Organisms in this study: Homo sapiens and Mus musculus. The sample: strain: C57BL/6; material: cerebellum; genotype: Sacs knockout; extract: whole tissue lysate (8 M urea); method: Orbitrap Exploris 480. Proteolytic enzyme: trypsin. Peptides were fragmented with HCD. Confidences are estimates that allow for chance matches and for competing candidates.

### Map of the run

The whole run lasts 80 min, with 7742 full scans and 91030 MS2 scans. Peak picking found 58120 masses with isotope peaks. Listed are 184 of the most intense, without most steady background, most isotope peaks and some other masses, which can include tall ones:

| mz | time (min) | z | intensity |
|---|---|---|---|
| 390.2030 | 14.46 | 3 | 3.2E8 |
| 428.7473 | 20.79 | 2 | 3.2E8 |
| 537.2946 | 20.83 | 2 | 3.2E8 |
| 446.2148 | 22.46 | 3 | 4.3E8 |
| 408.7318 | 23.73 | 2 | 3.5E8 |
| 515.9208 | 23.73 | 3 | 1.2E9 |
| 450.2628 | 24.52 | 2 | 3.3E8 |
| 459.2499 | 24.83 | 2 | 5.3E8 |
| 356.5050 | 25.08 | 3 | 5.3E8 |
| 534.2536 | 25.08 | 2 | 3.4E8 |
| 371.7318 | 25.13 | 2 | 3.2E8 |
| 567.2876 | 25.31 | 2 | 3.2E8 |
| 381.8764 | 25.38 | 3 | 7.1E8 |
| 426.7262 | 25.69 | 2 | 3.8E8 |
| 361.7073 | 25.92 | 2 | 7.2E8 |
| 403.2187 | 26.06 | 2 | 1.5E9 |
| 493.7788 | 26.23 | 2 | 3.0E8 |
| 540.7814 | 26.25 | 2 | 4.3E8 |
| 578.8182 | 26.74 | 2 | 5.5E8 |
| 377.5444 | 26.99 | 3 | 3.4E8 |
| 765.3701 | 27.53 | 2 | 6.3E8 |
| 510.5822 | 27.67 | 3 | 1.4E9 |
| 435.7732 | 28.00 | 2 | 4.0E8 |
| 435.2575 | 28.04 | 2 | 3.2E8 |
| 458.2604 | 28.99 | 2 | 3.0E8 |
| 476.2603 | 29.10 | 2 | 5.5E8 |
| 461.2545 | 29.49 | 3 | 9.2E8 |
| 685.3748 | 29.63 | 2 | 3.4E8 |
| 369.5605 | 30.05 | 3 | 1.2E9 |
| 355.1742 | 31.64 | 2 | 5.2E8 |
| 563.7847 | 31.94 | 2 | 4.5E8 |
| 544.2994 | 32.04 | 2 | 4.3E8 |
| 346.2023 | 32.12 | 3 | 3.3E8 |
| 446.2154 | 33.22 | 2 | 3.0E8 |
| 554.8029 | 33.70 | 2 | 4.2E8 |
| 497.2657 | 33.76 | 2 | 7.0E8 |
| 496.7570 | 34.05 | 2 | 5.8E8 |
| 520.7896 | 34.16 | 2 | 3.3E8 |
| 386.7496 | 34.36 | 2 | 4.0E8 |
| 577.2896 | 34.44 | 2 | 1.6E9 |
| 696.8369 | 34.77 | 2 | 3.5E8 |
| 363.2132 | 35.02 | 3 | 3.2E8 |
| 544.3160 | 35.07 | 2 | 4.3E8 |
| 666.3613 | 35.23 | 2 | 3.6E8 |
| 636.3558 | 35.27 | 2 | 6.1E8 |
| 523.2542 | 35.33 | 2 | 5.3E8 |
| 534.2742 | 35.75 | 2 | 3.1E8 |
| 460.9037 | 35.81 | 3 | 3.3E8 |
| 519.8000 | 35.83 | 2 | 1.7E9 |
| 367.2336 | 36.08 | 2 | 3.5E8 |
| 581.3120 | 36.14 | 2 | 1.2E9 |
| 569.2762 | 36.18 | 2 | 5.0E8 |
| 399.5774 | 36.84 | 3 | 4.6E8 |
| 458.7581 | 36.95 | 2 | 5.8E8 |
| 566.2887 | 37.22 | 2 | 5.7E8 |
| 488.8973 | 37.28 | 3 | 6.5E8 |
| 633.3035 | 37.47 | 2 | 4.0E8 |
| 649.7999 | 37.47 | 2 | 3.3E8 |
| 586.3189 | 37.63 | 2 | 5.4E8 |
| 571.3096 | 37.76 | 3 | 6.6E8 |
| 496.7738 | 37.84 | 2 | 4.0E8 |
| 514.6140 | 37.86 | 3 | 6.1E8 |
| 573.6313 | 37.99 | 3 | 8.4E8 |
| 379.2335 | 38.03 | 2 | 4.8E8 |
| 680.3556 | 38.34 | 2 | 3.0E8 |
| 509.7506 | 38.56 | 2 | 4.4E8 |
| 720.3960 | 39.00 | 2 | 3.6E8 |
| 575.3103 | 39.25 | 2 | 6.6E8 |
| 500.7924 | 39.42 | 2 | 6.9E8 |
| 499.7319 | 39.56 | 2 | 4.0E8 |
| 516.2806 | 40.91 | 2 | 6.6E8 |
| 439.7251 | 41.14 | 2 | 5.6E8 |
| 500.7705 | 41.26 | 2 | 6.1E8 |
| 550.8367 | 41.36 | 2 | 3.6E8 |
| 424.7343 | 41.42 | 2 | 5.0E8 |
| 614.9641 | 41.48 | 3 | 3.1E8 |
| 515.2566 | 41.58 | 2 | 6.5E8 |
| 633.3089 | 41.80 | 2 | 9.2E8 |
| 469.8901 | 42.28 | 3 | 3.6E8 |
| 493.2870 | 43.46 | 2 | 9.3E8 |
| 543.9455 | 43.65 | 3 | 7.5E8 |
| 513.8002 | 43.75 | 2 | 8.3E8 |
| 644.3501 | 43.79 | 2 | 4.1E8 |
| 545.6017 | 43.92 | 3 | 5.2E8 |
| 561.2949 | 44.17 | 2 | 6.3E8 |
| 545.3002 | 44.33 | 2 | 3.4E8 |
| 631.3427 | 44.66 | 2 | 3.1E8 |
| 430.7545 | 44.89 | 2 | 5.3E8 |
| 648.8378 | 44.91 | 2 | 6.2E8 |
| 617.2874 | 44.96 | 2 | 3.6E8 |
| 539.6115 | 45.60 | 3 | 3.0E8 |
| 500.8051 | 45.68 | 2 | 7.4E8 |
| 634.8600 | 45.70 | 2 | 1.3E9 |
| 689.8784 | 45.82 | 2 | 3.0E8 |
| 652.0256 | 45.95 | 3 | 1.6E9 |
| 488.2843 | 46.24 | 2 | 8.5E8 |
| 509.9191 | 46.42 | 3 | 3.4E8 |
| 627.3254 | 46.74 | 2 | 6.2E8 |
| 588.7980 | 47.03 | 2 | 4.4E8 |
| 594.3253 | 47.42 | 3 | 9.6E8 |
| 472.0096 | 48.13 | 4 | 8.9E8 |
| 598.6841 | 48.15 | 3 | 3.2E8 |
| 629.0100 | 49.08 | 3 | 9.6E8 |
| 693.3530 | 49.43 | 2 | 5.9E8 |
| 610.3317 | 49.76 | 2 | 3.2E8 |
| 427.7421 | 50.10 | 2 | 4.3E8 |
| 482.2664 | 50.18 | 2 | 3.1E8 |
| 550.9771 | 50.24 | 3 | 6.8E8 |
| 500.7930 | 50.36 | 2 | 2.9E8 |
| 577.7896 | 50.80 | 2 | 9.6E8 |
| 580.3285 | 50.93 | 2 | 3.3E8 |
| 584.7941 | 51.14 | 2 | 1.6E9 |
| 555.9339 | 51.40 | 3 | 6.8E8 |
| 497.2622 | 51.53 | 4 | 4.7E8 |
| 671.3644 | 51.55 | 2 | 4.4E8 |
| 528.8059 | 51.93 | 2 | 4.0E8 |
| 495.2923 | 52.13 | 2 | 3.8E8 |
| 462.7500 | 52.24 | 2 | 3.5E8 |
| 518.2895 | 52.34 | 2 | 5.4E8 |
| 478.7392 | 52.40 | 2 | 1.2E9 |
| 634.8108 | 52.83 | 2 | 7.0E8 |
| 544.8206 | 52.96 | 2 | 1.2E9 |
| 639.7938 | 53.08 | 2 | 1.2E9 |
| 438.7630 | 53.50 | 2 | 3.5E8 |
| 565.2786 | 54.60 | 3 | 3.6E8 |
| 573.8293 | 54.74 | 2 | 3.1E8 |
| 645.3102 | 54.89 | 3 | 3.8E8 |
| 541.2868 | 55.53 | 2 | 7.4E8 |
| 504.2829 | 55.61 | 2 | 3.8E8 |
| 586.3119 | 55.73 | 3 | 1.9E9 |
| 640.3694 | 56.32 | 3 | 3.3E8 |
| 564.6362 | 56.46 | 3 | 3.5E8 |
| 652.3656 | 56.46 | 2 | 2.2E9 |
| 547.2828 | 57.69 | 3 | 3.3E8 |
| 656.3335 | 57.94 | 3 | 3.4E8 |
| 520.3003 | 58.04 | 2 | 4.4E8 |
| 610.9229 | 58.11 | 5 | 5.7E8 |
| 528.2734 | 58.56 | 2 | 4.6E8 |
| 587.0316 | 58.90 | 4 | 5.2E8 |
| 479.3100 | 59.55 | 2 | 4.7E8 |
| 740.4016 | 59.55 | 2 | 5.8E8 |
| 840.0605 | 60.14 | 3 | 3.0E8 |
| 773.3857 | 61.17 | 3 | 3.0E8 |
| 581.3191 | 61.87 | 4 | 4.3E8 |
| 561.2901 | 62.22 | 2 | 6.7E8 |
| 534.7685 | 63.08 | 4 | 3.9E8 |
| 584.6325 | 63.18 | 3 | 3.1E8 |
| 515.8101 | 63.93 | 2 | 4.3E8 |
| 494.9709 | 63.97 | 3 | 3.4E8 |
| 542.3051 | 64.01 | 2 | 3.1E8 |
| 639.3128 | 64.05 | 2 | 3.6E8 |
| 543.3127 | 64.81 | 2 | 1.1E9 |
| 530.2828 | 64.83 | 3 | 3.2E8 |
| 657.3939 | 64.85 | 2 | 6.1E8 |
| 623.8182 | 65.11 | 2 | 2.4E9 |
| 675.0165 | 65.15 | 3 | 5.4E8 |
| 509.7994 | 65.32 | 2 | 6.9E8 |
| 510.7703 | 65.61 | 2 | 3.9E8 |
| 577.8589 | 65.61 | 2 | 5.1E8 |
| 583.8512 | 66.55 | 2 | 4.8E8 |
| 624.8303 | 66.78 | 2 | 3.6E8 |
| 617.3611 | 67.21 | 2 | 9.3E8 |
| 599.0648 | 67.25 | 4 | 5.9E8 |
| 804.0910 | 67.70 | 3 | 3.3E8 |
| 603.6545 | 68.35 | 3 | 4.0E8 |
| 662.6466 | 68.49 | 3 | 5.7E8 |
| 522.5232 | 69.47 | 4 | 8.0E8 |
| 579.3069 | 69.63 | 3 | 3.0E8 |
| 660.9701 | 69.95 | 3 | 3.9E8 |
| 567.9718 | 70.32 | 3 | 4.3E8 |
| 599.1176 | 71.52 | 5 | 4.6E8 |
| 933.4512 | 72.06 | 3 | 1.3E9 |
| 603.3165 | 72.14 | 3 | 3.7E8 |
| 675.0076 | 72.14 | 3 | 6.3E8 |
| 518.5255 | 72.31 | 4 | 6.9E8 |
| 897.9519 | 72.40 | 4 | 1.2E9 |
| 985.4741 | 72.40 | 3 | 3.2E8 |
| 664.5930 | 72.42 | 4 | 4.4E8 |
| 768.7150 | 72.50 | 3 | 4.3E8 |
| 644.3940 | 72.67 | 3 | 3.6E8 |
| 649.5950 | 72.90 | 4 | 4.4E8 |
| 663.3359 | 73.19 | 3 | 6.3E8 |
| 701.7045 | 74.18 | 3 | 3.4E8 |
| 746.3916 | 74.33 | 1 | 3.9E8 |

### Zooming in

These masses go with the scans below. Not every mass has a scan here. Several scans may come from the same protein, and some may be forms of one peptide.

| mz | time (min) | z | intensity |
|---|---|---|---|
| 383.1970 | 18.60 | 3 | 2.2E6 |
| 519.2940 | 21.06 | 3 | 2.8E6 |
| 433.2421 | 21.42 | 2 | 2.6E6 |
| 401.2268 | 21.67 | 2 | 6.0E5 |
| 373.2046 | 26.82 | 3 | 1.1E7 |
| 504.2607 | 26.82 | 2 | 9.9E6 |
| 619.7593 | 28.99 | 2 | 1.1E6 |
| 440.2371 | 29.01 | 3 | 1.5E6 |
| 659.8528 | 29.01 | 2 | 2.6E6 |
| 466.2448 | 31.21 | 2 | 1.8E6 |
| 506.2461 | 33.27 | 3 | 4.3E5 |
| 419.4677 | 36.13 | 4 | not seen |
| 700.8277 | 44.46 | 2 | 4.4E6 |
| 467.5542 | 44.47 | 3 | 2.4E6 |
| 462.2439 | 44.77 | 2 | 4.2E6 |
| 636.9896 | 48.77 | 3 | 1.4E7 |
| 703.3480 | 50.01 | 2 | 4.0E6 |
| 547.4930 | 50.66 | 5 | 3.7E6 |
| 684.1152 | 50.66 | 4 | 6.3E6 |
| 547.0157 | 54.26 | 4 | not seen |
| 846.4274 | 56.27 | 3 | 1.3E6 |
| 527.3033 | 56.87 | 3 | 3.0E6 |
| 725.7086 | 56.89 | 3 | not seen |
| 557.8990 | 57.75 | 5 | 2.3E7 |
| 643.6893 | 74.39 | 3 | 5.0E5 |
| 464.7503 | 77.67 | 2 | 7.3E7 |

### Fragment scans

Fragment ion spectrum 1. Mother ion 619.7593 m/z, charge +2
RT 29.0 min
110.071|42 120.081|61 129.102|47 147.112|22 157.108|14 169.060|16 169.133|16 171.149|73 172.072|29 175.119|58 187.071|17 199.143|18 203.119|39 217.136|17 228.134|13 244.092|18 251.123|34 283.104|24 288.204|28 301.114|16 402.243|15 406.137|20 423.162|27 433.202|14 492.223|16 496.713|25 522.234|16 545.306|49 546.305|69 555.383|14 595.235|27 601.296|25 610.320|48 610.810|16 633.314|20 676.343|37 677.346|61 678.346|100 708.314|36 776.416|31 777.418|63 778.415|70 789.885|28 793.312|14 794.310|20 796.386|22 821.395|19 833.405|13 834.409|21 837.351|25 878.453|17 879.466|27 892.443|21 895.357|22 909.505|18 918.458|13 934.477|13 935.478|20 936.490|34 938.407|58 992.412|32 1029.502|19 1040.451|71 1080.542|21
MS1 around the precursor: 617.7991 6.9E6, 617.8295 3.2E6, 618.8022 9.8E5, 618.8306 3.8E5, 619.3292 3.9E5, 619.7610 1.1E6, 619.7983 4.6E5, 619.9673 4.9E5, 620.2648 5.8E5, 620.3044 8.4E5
Matches:
- NGETELCMEGR [0.90]
Assignments: 157.11 is y1-H2O; 172.07 is b2; 175.12 is y1; 283.10 is b3-H2O; 301.11 is b3; 492.22 is y4; 595.24 is y5; 708.31 is y6; 837.35 is y7; 938.41 is y8

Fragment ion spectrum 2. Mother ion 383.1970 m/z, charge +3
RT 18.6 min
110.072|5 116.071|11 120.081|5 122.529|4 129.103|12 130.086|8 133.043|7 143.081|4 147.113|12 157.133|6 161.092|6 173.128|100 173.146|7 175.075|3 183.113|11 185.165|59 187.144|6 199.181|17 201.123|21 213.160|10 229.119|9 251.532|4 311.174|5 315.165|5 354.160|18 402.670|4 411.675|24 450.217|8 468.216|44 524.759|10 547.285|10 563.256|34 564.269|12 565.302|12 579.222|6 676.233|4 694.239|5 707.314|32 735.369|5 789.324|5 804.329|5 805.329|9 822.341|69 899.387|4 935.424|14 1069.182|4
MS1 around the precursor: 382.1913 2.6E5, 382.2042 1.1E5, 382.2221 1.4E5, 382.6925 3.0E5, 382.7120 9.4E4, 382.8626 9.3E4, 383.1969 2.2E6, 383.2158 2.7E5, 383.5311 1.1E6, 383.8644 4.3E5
Matches:
- VILDC[Carbamidomethyl]ERDK [0.99]
Assignments: 129.10 is y1-H2O; 130.09 is y1-NH3; 133.04 is C(cam) immonium; 147.11 is y1; 185.17 is a2; 201.12 is int LD-CO; 213.16 is b2; 229.12 is int LD; 354.16 is y5++; 402.67 is y6-H2O++; 411.68 is y6++; 468.22 is y7++; 524.76 is y8++; 547.29 is y4; 707.31 is y5; 804.33 is y6-H2O; 822.34 is y6; 935.42 is y7

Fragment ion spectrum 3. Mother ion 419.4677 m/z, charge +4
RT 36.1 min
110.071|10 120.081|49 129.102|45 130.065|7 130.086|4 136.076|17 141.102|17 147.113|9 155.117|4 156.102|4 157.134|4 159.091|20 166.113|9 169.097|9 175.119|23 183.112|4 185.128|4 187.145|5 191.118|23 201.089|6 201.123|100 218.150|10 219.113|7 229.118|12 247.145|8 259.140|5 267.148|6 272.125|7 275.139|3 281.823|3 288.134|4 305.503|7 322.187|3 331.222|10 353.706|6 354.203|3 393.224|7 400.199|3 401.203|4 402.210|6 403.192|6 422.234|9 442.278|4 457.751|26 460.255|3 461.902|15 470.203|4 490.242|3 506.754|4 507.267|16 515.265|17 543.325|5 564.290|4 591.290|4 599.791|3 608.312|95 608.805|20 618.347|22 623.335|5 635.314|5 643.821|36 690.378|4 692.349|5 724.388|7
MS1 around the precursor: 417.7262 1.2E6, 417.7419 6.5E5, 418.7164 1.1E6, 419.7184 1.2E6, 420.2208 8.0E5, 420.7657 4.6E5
Matches:
- KYPAWDAHFIDRR [0.99]
Assignments: 110.07 is H immonium; 120.08 is F immonium; 136.08 is Y immonium; 141.10 is int PA-CO; 159.09 is W immonium; 166.11 is y2++; 169.10 is int PA; 175.12 is y1; 201.12 is int ID-CO; 229.12 is int ID; 275.14 is b2-NH3; 281.82 is y6+++; 305.50 is y7+++; 331.22 is y2; 353.71 is y5++; 422.23 is y6++; 457.75 is y7++; 460.26 is b4; 461.90 is y11+++; 470.20 is int PAWD; 506.75 is y8-NH3++; 515.27 is y8++; 599.79 is y9-NH3++; 635.31 is y10-NH3++; 643.82 is y10++; 692.35 is y11++

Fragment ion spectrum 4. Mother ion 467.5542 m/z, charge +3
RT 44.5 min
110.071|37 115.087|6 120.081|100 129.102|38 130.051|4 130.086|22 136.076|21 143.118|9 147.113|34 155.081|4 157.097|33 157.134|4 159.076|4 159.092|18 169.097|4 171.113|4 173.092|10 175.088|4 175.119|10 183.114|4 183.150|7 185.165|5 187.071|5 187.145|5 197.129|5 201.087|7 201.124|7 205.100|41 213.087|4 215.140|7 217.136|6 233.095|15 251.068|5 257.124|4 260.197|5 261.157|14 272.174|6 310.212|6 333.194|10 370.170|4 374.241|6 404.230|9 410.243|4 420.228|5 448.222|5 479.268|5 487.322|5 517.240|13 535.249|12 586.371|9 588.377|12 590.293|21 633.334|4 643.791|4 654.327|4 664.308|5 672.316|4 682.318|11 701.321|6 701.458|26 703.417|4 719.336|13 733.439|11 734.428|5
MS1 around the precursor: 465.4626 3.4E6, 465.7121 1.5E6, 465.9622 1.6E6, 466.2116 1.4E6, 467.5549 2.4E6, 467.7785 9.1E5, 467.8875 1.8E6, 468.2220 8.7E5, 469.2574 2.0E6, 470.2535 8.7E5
Matches:
- KGDFSFEGEAWK [0.99]
Assignments: 120.08 is F immonium; 129.10 is y1-H2O; 130.09 is y1-NH3; 147.11 is y1; 159.09 is W immonium; 169.10 is b2-NH3; 333.19 is y2; 404.23 is y3; 448.22 is b4; 517.24 is b5-H2O; 535.25 is b5; 590.29 is y5; 654.33 is a6; 664.31 is b6-H2O; 682.32 is b6; 701.32 is y6-H2O; 719.34 is y6

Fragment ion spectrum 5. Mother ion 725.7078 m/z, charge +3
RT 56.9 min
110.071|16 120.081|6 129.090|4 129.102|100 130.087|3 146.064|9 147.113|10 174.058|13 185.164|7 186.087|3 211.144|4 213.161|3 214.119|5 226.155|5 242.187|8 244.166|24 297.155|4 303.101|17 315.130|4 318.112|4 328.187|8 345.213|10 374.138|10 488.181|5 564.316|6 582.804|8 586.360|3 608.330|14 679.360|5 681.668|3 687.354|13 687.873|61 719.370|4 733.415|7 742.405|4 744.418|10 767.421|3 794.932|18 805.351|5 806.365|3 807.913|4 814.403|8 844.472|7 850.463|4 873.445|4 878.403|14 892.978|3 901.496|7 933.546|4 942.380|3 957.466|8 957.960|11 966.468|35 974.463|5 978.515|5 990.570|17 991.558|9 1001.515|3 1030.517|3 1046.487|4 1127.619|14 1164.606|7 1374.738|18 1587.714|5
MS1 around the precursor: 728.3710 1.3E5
Matches:
- [Acetyl]-MEANVTIPIWQNKPHGAAR [0.99]
Assignments: 110.07 is H immonium; 146.06 is a1; 174.06 is b1; 303.10 is b2; 315.13 is int EAN; 374.14 is b3; 488.18 is b4; 582.80 is y10++; 608.33 is y6; 679.36 is y12-NH3++; 687.87 is y12++; 744.42 is y13++; 767.42 is int PIWQNK; 794.93 is y14++; 844.47 is y15++; 850.46 is y8; 892.98 is y16-NH3++; 901.50 is y16++; 978.52 is y9; 1164.61 is y10; 1374.74 is y12

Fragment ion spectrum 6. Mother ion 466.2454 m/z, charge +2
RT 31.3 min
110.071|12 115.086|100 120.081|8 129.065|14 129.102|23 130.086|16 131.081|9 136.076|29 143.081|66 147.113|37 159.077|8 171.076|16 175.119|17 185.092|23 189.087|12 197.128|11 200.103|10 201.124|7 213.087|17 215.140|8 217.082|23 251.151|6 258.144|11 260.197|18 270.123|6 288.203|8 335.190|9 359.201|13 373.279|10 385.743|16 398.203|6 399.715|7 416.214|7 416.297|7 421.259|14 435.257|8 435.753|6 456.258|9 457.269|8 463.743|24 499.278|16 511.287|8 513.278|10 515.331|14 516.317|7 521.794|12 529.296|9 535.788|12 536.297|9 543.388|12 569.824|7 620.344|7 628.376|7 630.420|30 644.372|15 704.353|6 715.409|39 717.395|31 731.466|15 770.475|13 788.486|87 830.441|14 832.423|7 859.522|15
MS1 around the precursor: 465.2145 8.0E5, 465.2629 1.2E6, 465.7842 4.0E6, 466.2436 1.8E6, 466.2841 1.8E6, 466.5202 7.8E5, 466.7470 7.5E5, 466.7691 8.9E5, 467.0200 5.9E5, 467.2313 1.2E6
Matches:
- TDAENLLR [0.90]
Assignments: 175.12 is y1; 189.09 is a2; 217.08 is b2; 288.20 is y2; 515.33 is y4; 644.37 is y5; 715.41 is y6; 830.44 is y7
Looks chimeric with: AAGTSGLILK, charge 2, m/z 465.78; its peaks: 143.08 is b2; 147.11 is y1; 200.10 is b3; 260.20 is y2; 373.28 is y3; 543.39 is y5; 630.42 is y6; 731.47 is y7; 788.49 is y8; 859.52 is y9

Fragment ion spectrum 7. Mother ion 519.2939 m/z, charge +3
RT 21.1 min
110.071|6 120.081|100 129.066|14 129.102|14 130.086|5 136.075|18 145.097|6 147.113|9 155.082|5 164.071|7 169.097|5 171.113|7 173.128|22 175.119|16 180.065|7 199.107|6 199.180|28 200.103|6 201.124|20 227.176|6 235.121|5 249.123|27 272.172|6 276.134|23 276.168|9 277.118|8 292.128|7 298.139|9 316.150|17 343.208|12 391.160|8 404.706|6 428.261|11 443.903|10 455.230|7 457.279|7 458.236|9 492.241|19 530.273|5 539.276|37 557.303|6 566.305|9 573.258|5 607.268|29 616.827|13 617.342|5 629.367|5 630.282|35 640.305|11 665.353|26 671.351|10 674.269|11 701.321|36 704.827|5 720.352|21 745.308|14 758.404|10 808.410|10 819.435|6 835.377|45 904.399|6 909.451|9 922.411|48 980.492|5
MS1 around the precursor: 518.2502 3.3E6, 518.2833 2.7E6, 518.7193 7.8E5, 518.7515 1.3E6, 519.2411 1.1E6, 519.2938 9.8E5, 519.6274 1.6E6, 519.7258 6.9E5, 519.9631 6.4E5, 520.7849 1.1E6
Matches:
- IIPTSASKTEAPAAAK [0.90]
Assignments: 129.10 is y1-H2O; 130.09 is y1-NH3; 145.10 is y3++; 147.11 is y1; 199.18 is a2; 201.12 is y2-NH3; 227.18 is b2; 443.90 is y14+++; 457.28 is y5; 557.30 is y12-H2O++; 566.31 is y12++; 616.83 is y13++; 665.35 is y14++; 758.40 is y8
Looks chimeric with: LSDLDSETR, charge 2, m/z 518.25; its peaks: 175.12 is y1; 276.17 is y2; 316.15 is b3; 492.24 is y4; 607.27 is y5; 720.35 is y6; 835.38 is y7; 922.41 is y8

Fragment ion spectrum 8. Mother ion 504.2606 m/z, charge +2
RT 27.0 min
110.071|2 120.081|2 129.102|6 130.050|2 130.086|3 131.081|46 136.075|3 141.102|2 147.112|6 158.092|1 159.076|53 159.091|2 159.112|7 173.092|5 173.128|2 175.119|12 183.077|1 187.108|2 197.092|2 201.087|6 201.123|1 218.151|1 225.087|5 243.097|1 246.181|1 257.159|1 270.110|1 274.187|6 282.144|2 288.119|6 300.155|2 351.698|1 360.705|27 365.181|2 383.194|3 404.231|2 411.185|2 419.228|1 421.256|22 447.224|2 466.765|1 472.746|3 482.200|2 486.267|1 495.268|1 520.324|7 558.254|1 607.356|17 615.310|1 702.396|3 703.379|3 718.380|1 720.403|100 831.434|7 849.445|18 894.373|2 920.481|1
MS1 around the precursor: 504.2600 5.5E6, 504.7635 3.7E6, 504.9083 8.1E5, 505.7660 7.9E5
Matches:
- SAEP[Oxidation]SVFVR [0.90]
Assignments: 120.08 is F immonium; 131.08 is a2; 158.09 is y1-NH3; 159.08 is b2; 159.11 is int SV-CO; 173.09 is int AE-CO; 175.12 is y1; 183.08 is int AE-H2O; 187.11 is int SV; 201.09 is int AE; 225.09 is int EP[Oxidation]-H2O; 243.10 is int EP[Oxidation]; 257.16 is y2-NH3; 270.11 is b3-H2O; 274.19 is y2; 282.14 is int P[Oxidation]SV-H2O; 288.12 is b3; 300.16 is int P[Oxidation]SV; 351.70 is y6-H2O++; 360.71 is y6++; 404.23 is y3-NH3; 421.26 is y3; 447.22 is int P[Oxidation]SVF; 520.32 is y4; 607.36 is y5; 702.40 is y6-H2O; 703.38 is y6-NH3; 720.40 is y6; 831.43 is y7-H2O; 849.45 is y7; 920.48 is y8

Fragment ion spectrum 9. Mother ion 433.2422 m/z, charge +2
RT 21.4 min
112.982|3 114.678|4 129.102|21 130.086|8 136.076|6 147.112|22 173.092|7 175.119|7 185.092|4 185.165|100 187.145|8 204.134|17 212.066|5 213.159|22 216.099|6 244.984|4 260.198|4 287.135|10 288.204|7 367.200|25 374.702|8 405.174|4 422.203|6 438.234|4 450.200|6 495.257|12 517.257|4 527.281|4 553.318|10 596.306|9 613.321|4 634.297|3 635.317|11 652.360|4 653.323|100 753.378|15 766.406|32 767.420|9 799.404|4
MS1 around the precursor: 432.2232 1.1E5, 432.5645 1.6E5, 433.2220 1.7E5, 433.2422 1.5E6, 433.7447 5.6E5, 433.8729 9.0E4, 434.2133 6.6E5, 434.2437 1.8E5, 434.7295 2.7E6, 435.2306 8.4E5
Matches:
- VLGTGAYGK [0.99]
Assignments: 129.10 is y1-H2O; 130.09 is y1-NH3; 136.08 is Y immonium; 147.11 is y1; 185.17 is a2; 204.13 is y2; 213.16 is b2; 216.10 is int GTG; 287.14 is int GTGA; 367.20 is y3; 374.70 is y8-H2O++; 438.23 is y4; 495.26 is y5; 596.31 is y6; 635.32 is y7-H2O; 653.32 is y7; 766.41 is y8

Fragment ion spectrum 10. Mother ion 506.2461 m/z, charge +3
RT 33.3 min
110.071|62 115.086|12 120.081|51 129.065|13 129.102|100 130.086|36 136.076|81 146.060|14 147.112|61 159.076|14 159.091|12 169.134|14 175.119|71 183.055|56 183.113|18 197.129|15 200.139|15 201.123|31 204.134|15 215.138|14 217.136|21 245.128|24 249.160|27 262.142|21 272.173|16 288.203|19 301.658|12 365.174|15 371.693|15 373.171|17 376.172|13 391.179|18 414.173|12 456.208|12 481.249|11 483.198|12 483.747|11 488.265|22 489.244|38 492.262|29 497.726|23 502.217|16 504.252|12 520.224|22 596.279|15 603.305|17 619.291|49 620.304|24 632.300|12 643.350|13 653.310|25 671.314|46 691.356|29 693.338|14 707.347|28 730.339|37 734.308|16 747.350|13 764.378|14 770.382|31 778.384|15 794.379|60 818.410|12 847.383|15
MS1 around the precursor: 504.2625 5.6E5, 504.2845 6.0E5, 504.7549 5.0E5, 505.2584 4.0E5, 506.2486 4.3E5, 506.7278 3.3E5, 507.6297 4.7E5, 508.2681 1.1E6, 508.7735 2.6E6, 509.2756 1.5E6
Matches:
- EFHSIGVQVEEDK [0.99]
Assignments: 110.07 is H immonium; 120.08 is F immonium; 129.10 is y1-H2O; 130.09 is y1-NH3; 147.11 is y1; 262.14 is y2; 365.17 is y6-H2O++; 373.17 is y3-H2O; 391.18 is y3; 414.17 is b3; 483.20 is b4-H2O; 502.22 is y4-H2O; 520.22 is y4; 596.28 is b5-H2O; 619.29 is y5; 671.31 is b6; 747.35 is y6; 770.38 is b7

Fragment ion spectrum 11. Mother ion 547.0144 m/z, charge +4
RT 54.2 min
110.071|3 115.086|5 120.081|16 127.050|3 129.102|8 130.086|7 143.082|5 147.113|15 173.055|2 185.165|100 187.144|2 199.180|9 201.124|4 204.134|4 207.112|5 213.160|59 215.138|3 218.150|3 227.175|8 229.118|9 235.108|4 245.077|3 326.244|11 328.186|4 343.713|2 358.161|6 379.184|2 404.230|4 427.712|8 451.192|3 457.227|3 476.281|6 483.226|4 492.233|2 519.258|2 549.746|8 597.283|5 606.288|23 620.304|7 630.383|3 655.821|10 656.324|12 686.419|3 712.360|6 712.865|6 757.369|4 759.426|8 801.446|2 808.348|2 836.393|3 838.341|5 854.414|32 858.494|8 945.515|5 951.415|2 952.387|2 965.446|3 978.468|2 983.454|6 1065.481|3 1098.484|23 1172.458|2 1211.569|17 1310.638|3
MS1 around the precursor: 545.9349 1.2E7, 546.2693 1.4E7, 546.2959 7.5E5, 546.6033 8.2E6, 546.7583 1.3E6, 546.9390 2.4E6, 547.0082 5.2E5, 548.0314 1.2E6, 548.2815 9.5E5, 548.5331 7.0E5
Matches: none found
Seems to contain ions of: VLLVIDEPHTDWAK, charge 3, m/z 545.96; its peaks: 147.11 is y1; 213.16 is b2; 218.15 is y2; 326.24 is b3; 404.23 is y3; 519.26 is y4; 620.30 is y5; 854.41 is y7; 983.45 is y8; 1098.48 is y9; 1211.57 is y10; 1310.64 is y11

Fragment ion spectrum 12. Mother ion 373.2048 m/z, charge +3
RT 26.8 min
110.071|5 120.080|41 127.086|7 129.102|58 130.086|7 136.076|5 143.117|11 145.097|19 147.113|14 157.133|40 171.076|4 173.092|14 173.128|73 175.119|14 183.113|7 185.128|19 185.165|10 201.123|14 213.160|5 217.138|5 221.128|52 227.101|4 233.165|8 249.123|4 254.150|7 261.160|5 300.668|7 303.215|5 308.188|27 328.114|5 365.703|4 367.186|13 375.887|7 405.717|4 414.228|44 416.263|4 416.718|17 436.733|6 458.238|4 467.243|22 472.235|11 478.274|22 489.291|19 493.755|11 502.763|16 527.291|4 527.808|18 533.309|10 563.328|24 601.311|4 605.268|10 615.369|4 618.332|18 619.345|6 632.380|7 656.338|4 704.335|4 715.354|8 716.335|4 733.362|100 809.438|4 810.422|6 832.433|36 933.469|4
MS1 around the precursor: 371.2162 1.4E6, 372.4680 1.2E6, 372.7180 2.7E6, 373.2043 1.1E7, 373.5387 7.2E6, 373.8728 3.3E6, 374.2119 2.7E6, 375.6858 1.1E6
Matches:
- LATVDEWRK [0.99]
Assignments: 129.10 is y1-H2O; 130.09 is y1-NH3; 147.11 is y1; 157.13 is a2; 185.13 is b2; 300.67 is y4-H2O++; 303.22 is y2; 367.19 is y5++; 416.72 is y6++; 458.24 is y7-H2O++; 467.24 is y7++; 489.29 is y3; 493.76 is y8-H2O++; 502.76 is y8++; 601.31 is y4-NH3; 618.33 is y4; 715.35 is y5-H2O; 716.34 is y5-NH3; 733.36 is y5; 832.43 is y6; 933.47 is y7

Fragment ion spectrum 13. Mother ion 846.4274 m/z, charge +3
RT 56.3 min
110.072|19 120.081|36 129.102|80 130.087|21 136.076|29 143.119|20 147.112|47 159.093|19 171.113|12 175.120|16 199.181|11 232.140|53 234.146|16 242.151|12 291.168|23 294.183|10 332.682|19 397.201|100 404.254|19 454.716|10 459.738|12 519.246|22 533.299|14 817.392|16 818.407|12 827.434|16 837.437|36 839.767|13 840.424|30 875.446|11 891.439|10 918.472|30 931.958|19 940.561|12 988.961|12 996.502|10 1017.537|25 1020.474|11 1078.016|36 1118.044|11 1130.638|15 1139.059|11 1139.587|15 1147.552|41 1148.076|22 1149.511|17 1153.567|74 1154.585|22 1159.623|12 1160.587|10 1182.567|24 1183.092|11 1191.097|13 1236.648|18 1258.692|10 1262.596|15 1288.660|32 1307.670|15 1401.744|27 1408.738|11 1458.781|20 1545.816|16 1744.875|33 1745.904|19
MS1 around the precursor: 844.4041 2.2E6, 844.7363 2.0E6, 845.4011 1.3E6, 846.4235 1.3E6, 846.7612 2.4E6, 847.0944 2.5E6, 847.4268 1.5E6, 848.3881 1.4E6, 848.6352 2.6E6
Matches:
- ILRYENEVLQLEEDERFEGR [0.99]
Assignments: 120.08 is F immonium; 136.08 is Y immonium; 175.12 is y1; 199.18 is a2; 232.14 is y2; 242.15 is int LQ; 332.68 is y5++; 397.20 is y6++; 454.72 is y7++; 459.74 is b7++; 519.25 is y8++; 840.42 is p-H2O+++; 918.47 is b7; 931.96 is y15++; 1017.54 is b8; 1078.02 is y17++; 1130.64 is b9; 1147.55 is y18-NH3++; 1153.57 is b18++; 1258.69 is b10; 1744.88 is b14
Looks chimeric with: YNQLLRIEEELGSK, charge 2, m/z 846.45; its peaks: 147.11 is y1; 234.15 is y2; 291.17 is y3; 404.25 is y4; 533.30 is y5; 1159.62 is b9; 1288.66 is b10; 1401.74 is b11

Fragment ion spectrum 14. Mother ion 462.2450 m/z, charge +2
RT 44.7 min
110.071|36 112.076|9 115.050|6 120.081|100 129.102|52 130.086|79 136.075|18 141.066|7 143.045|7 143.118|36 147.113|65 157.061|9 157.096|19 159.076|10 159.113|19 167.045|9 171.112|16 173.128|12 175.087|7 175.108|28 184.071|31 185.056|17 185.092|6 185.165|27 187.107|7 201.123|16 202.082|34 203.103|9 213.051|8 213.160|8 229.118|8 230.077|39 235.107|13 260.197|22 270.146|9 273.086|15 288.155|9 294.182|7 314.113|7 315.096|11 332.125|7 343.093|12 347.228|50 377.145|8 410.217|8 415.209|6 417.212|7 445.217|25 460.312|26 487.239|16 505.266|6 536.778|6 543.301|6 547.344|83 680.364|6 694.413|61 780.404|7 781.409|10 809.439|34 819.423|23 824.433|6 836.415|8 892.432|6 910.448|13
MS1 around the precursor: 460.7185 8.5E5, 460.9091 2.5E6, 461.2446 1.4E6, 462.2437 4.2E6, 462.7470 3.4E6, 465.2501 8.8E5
Matches:
- NDFSLSLK [0.99]
Assignments: 120.08 is F immonium; 129.10 is y1-H2O; 130.09 is y1-NH3; 147.11 is y1; 173.13 is int SL-CO; 201.12 is int SL; 202.08 is a2; 213.05 is b2-NH3; 230.08 is b2; 235.11 is int FS; 260.20 is y2; 270.15 is int SLS-H2O; 288.16 is int SLS; 347.23 is y3; 377.15 is b3; 460.31 is y4; 547.34 is y5; 694.41 is y6; 809.44 is y7

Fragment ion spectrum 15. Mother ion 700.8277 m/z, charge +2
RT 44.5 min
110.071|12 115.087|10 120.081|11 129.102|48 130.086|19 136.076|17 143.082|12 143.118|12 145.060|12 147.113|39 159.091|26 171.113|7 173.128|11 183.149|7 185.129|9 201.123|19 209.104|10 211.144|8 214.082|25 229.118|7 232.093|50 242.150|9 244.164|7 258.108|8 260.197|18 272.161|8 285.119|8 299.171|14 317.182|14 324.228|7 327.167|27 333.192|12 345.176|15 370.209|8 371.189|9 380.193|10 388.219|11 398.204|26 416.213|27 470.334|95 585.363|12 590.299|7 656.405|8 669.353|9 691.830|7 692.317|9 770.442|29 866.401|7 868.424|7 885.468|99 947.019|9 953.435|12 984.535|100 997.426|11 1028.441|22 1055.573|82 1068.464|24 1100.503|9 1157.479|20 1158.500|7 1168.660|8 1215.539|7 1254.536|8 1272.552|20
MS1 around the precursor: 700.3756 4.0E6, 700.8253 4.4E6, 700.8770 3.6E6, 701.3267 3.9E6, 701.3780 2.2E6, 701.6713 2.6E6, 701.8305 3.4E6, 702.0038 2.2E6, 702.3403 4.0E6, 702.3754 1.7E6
Same neutral mass as scan 4, in a different charge state and at about the same time. Shared peaks include that scan's y1, y2 and y5.
Matches:
- KGDFSFEGEAWK [0.99]
Assignments: 120.08 is F immonium; 129.10 is y1-H2O; 130.09 is y1-NH3; 147.11 is y1; 159.09 is W immonium; 333.19 is y2; 590.30 is y5; 692.32 is p-NH3++; 866.40 is y7; 953.44 is y8; 997.43 is b9; 1068.46 is b10; 1100.50 is y9; 1215.54 is y10; 1254.54 is b11; 1272.55 is y11
Looks chimeric with: SGSLAVDNADPILK, charge 2, m/z 700.37; its peaks: 145.06 is b2; 232.09 is b3; 260.20 is y2; 345.18 is b4; 416.21 is b5; 470.33 is y4; 585.36 is y5; 770.44 is y7; 885.47 is y8; 984.54 is y9; 1055.57 is y10; 1168.66 is y11

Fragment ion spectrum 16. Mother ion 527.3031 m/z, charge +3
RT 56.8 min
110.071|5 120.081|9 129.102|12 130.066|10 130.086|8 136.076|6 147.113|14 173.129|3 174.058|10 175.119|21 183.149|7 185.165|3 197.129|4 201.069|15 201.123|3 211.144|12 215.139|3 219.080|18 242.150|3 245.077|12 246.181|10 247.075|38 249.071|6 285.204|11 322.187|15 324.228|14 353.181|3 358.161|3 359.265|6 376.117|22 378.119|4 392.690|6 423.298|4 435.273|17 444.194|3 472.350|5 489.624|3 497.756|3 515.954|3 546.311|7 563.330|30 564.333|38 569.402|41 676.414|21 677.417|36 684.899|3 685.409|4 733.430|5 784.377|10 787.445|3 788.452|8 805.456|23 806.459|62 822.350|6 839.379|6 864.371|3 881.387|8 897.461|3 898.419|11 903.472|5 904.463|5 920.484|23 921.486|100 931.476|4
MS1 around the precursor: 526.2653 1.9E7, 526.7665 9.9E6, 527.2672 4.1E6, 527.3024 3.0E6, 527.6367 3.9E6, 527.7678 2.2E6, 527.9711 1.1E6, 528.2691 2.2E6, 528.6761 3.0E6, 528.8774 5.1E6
Matches:
- NPERWTNIPLLVK [0.99]
Assignments: 129.10 is y1-H2O; 130.09 is y1-NH3; 147.11 is y1; 246.18 is y2; 285.20 is y5++; 359.27 is y3; 392.69 is b6++; 472.35 is y4; 569.40 is y5; 684.90 is y11++; 733.43 is y12++; 784.38 is b6; 881.39 is b7-NH3; 898.42 is b7
Looks chimeric with: MDELQLFR, charge 2, m/z 526.27; its peaks: 175.12 is y1; 247.08 is b2; 322.19 is y2; 376.12 is b3; 435.27 is y3; 563.33 is y4; 676.41 is y5; 805.46 is y6; 920.48 is y7

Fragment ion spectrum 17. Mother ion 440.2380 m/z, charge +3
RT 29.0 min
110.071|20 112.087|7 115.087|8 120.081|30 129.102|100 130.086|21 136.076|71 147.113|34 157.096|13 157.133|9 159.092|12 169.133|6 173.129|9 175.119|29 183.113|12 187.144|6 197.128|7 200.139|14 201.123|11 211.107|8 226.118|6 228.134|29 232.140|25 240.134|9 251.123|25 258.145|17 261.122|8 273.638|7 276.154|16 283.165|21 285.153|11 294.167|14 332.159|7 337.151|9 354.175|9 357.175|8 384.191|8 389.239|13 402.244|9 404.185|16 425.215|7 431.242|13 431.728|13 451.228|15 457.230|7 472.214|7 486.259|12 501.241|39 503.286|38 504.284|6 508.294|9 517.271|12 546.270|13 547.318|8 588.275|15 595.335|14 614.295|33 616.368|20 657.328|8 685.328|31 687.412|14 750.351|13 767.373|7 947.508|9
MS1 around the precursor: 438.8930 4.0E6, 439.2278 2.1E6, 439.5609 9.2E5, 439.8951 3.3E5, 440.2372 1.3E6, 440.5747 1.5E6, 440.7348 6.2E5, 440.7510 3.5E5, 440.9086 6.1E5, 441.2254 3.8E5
Matches:
- ENKPYALNLEK [0.99]
Assignments: 129.10 is y1-H2O; 130.09 is y1-NH3; 136.08 is Y immonium; 147.11 is y1; 226.12 is b4-H2O++; 258.15 is y2-H2O; 276.15 is y2; 332.16 is int PYA; 354.18 is b3-H2O; 357.18 is int NLE; 389.24 is y3; 451.23 is b4-H2O; 457.23 is b8-NH3++; 486.26 is y4-NH3; 503.29 is y4; 595.34 is y10++; 614.30 is b5-H2O; 616.37 is y5; 685.33 is b6-H2O; 687.41 is y6; 947.51 is y8

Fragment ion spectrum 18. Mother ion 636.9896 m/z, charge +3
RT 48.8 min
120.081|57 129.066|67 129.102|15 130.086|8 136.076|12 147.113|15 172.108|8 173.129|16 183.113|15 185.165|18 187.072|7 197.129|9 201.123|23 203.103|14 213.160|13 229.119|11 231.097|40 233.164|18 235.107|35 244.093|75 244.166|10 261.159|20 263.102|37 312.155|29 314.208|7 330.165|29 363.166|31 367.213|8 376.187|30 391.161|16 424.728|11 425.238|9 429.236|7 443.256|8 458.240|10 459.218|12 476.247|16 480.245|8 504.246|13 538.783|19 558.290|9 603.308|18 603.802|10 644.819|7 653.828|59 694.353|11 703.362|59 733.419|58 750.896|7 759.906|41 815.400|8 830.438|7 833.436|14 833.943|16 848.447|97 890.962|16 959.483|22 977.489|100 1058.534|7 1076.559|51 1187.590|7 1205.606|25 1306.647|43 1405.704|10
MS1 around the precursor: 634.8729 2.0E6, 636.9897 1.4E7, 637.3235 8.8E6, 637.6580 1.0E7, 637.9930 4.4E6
Matches: none found

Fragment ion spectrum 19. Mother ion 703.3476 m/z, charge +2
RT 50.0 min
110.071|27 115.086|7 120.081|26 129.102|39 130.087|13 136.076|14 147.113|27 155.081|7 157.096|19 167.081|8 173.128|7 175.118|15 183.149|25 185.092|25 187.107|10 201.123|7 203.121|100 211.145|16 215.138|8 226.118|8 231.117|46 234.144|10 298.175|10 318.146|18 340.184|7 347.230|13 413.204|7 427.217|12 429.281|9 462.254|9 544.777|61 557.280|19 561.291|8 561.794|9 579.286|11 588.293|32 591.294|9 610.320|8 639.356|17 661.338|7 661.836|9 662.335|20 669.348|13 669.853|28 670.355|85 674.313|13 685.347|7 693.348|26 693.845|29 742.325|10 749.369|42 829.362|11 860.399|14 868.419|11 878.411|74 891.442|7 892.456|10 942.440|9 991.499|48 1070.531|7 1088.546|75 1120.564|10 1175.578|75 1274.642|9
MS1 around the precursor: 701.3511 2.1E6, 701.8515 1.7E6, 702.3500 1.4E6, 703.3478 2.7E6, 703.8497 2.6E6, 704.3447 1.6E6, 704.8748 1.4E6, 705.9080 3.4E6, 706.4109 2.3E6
Matches:
- MVSPIESAEDLSK [0.99]
Assignments: 129.10 is y1-H2O; 130.09 is y1-NH3; 147.11 is y1; 157.10 is int SP-CO; 167.08 is int SP-H2O; 173.13 is int LS-CO; 183.15 is int PI-CO; 185.09 is int SP; 187.11 is int VS; 201.12 is int LS; 203.12 is a2; 211.15 is int PI; 231.12 is b2; 234.14 is y2; 298.18 is int SPI; 318.15 is b3; 340.18 is int PIE; 347.23 is y3; 427.22 is int SPIE; 462.25 is y4; 544.78 is y10++; 579.29 is y11-H2O++; 588.29 is y11++; 591.29 is y5; 662.34 is y6; 749.37 is y7; 860.40 is y8-H2O; 878.41 is y8; 991.50 is y9; 1070.53 is y10-H2O; 1088.55 is y10; 1175.58 is y11; 1274.64 is y12

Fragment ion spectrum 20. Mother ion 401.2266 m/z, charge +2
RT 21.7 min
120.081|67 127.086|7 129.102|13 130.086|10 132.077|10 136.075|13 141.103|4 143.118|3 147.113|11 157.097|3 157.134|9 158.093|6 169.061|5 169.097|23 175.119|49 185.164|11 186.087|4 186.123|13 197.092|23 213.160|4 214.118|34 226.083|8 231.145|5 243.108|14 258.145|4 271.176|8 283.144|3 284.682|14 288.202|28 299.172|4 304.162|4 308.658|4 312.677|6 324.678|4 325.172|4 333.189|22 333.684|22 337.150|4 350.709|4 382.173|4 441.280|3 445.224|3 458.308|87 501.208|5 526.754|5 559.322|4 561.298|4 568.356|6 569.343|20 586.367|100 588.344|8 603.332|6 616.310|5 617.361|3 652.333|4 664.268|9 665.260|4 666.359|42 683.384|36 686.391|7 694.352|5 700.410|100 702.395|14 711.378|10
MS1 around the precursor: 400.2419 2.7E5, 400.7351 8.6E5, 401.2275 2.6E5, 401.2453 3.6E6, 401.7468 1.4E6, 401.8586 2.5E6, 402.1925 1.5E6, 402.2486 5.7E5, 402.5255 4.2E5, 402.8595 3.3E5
Matches: none found

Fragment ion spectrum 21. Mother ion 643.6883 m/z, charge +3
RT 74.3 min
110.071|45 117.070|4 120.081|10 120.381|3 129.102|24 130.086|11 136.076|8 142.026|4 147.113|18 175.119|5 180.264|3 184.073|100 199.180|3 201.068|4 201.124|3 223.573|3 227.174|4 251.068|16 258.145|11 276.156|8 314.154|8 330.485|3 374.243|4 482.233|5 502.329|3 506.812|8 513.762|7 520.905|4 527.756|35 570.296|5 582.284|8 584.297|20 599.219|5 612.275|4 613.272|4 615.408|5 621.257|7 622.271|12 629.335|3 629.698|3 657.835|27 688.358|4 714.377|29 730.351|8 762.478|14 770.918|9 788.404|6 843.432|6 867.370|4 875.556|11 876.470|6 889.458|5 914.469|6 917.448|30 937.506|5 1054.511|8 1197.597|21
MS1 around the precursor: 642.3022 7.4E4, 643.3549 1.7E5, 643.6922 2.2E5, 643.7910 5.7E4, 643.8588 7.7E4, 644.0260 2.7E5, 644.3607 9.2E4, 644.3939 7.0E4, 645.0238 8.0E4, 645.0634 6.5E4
Matches:
- [Carbamyl]-GAIREFAEHIFLLIEK [0.70]
Assignments: 110.07 is H immonium; 120.08 is F immonium; 129.10 is y1-H2O; 130.09 is y1-NH3; 147.11 is y1; 199.18 is int LL-CO; 227.17 is int LL; 258.15 is y2-H2O; 276.16 is y2; 374.24 is int IFL; 502.33 is y4; 506.81 is y8++; 527.76 is b9++; 570.30 is b5; 584.30 is b10++; 615.41 is y5; 657.84 is b11++; 714.38 is b12++; 762.48 is y6; 770.92 is b13++; 788.40 is b7; 875.56 is y7; 889.46 is a8; 917.45 is b8; 1054.51 is b9

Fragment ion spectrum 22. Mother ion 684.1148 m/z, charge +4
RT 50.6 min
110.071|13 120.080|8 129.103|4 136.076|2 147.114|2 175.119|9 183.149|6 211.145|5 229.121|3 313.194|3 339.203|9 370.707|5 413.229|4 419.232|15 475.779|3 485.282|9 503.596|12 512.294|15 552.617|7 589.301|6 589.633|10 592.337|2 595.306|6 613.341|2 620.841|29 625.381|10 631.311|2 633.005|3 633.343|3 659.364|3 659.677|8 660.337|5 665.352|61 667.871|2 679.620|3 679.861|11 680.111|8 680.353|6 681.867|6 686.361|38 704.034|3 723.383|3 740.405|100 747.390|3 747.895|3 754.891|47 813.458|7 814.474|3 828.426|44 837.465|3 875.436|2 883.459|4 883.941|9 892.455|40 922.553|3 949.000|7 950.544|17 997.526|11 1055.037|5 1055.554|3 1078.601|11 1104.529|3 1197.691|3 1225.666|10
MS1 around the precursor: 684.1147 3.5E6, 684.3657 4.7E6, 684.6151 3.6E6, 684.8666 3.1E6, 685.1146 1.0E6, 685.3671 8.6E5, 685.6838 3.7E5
Matches:
- RNAAVIDPLQFHMGVDRPGVTNVAR [0.99]
Assignments: 110.07 is H immonium; 120.08 is F immonium; 175.12 is y1; 183.15 is int PL-CO; 211.15 is int PL; 313.19 is b6++; 339.20 is int PLQ; 370.71 is b7++; 413.23 is b4; 419.23 is b8++; 475.78 is b9++; 485.28 is y9++; 503.60 is y14+++; 512.29 is b5; 552.62 is y15+++; 592.34 is y11++; 595.31 is y16+++; 613.34 is b11++; 620.84 is y12++; 625.38 is b6; 633.01 is y17+++; 633.34 is y17+++ isotope; 665.35 is y18+++; 679.62 is p-H2O++++; 679.86 is p-NH3++++; 680.11 is p-NH3++++ isotope; 681.87 is b12++; 686.36 is y13++; 723.38 is b7-NH3; 740.41 is b7; 747.39 is b13++; 747.90 is b13++ isotope; 754.89 is y14++; 813.46 is y8; 828.43 is y15++; 837.47 is b8; 883.46 is y16-H2O++; 883.94 is y16-NH3++; 892.46 is y16++; 922.55 is a9; 949.00 is y17++; 950.54 is b9; 997.53 is y18++; 1055.04 is y19++; 1078.60 is b10; 1225.67 is b11

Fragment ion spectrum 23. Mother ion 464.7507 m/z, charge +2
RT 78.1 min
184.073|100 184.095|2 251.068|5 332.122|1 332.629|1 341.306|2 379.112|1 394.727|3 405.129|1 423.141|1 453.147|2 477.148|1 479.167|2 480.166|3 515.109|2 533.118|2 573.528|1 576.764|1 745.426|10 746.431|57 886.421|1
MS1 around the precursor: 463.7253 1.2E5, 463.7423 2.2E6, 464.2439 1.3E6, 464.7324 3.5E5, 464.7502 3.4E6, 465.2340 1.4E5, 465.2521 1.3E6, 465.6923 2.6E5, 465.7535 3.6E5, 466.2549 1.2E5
Matches: no reliable match

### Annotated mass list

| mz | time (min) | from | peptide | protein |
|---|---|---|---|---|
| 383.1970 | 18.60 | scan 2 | VILDC[Carbamidomethyl]ERDK | Gria2 |
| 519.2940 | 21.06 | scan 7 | IIPTSASKTEAPAAAK | Vapb |
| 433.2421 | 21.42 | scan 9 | VLGTGAYGK | Rps6ka5 (or a close relative) |
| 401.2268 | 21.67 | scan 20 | no label | - |
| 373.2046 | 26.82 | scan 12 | LATVDEWRK | Cmas |
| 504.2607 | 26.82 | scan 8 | SAEP[Oxidation]SVFVR | Gria2 (or a close relative) |
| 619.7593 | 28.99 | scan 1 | NGETELCMEGR | Ahsa1 |
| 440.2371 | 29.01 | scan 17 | ENKPYALNLEK | Scg2 |
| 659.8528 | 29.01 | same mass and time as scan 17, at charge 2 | ENKPYALNLEK | Scg2 |
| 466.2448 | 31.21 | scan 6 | TDAENLLR | Shf |
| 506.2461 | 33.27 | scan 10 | EFHSIGVQVEEDK | Dlgap3 |
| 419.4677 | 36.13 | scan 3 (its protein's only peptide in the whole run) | KYPAWDAHFIDRR | Xkr7 (rests on one peptide) |
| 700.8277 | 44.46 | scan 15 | KGDFSFEGEAWK | Rps6ka5 |
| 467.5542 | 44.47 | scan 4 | KGDFSFEGEAWK | Rps6ka5 |
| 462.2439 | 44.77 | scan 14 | NDFSLSLK | Shf |
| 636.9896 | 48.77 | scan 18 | no label | - |
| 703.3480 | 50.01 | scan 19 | MVSPIESAEDLSK | Gria2 |
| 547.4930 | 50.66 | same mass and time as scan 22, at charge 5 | RNAAVIDPLQFHMGVDRPGVTNVAR | Rps6ka5 |
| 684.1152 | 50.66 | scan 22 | RNAAVIDPLQFHMGVDRPGVTNVAR | Rps6ka5 |
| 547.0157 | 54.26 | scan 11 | no label | - |
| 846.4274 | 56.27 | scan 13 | ILRYENEVLQLEEDERFEGR | Scn1b |
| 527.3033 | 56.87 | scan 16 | NPERWTNIPLLVK | Ipo9 |
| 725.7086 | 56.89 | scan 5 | [Acetyl]-MEANVTIPIWQNKPHGAAR | Mtfr1l |
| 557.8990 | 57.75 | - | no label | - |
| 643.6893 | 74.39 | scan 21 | [Carbamyl]-GAIREFAEHIFLLIEK (uncertain) | Cmas, if the peptide is right |
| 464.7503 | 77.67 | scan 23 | no label | - |

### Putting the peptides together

- Scans 2, 8 and 19: 3 peptides of Glutamate receptor 2 (Gria2, P23819). These scans cover residues 207-215, 650-662 and 697-705 of its 883 residues. 1 of the peptides could also come from a close relative.
- Scans 4, 9, 15 and 22: 3 peptides of Ribosomal protein S6 kinase alpha-5 (Rps6ka5, Q8C050). These scans cover residues 53-61, 385-409 and 707-718 of its 863 residues. 1 of the peptides could also come from a close relative.
- Scans 6 and 14: 2 peptides of SH2 domain-containing adapter protein F (Shf, Q8CG80). These scans cover residues 146-153 and 170-177 of its 238 residues.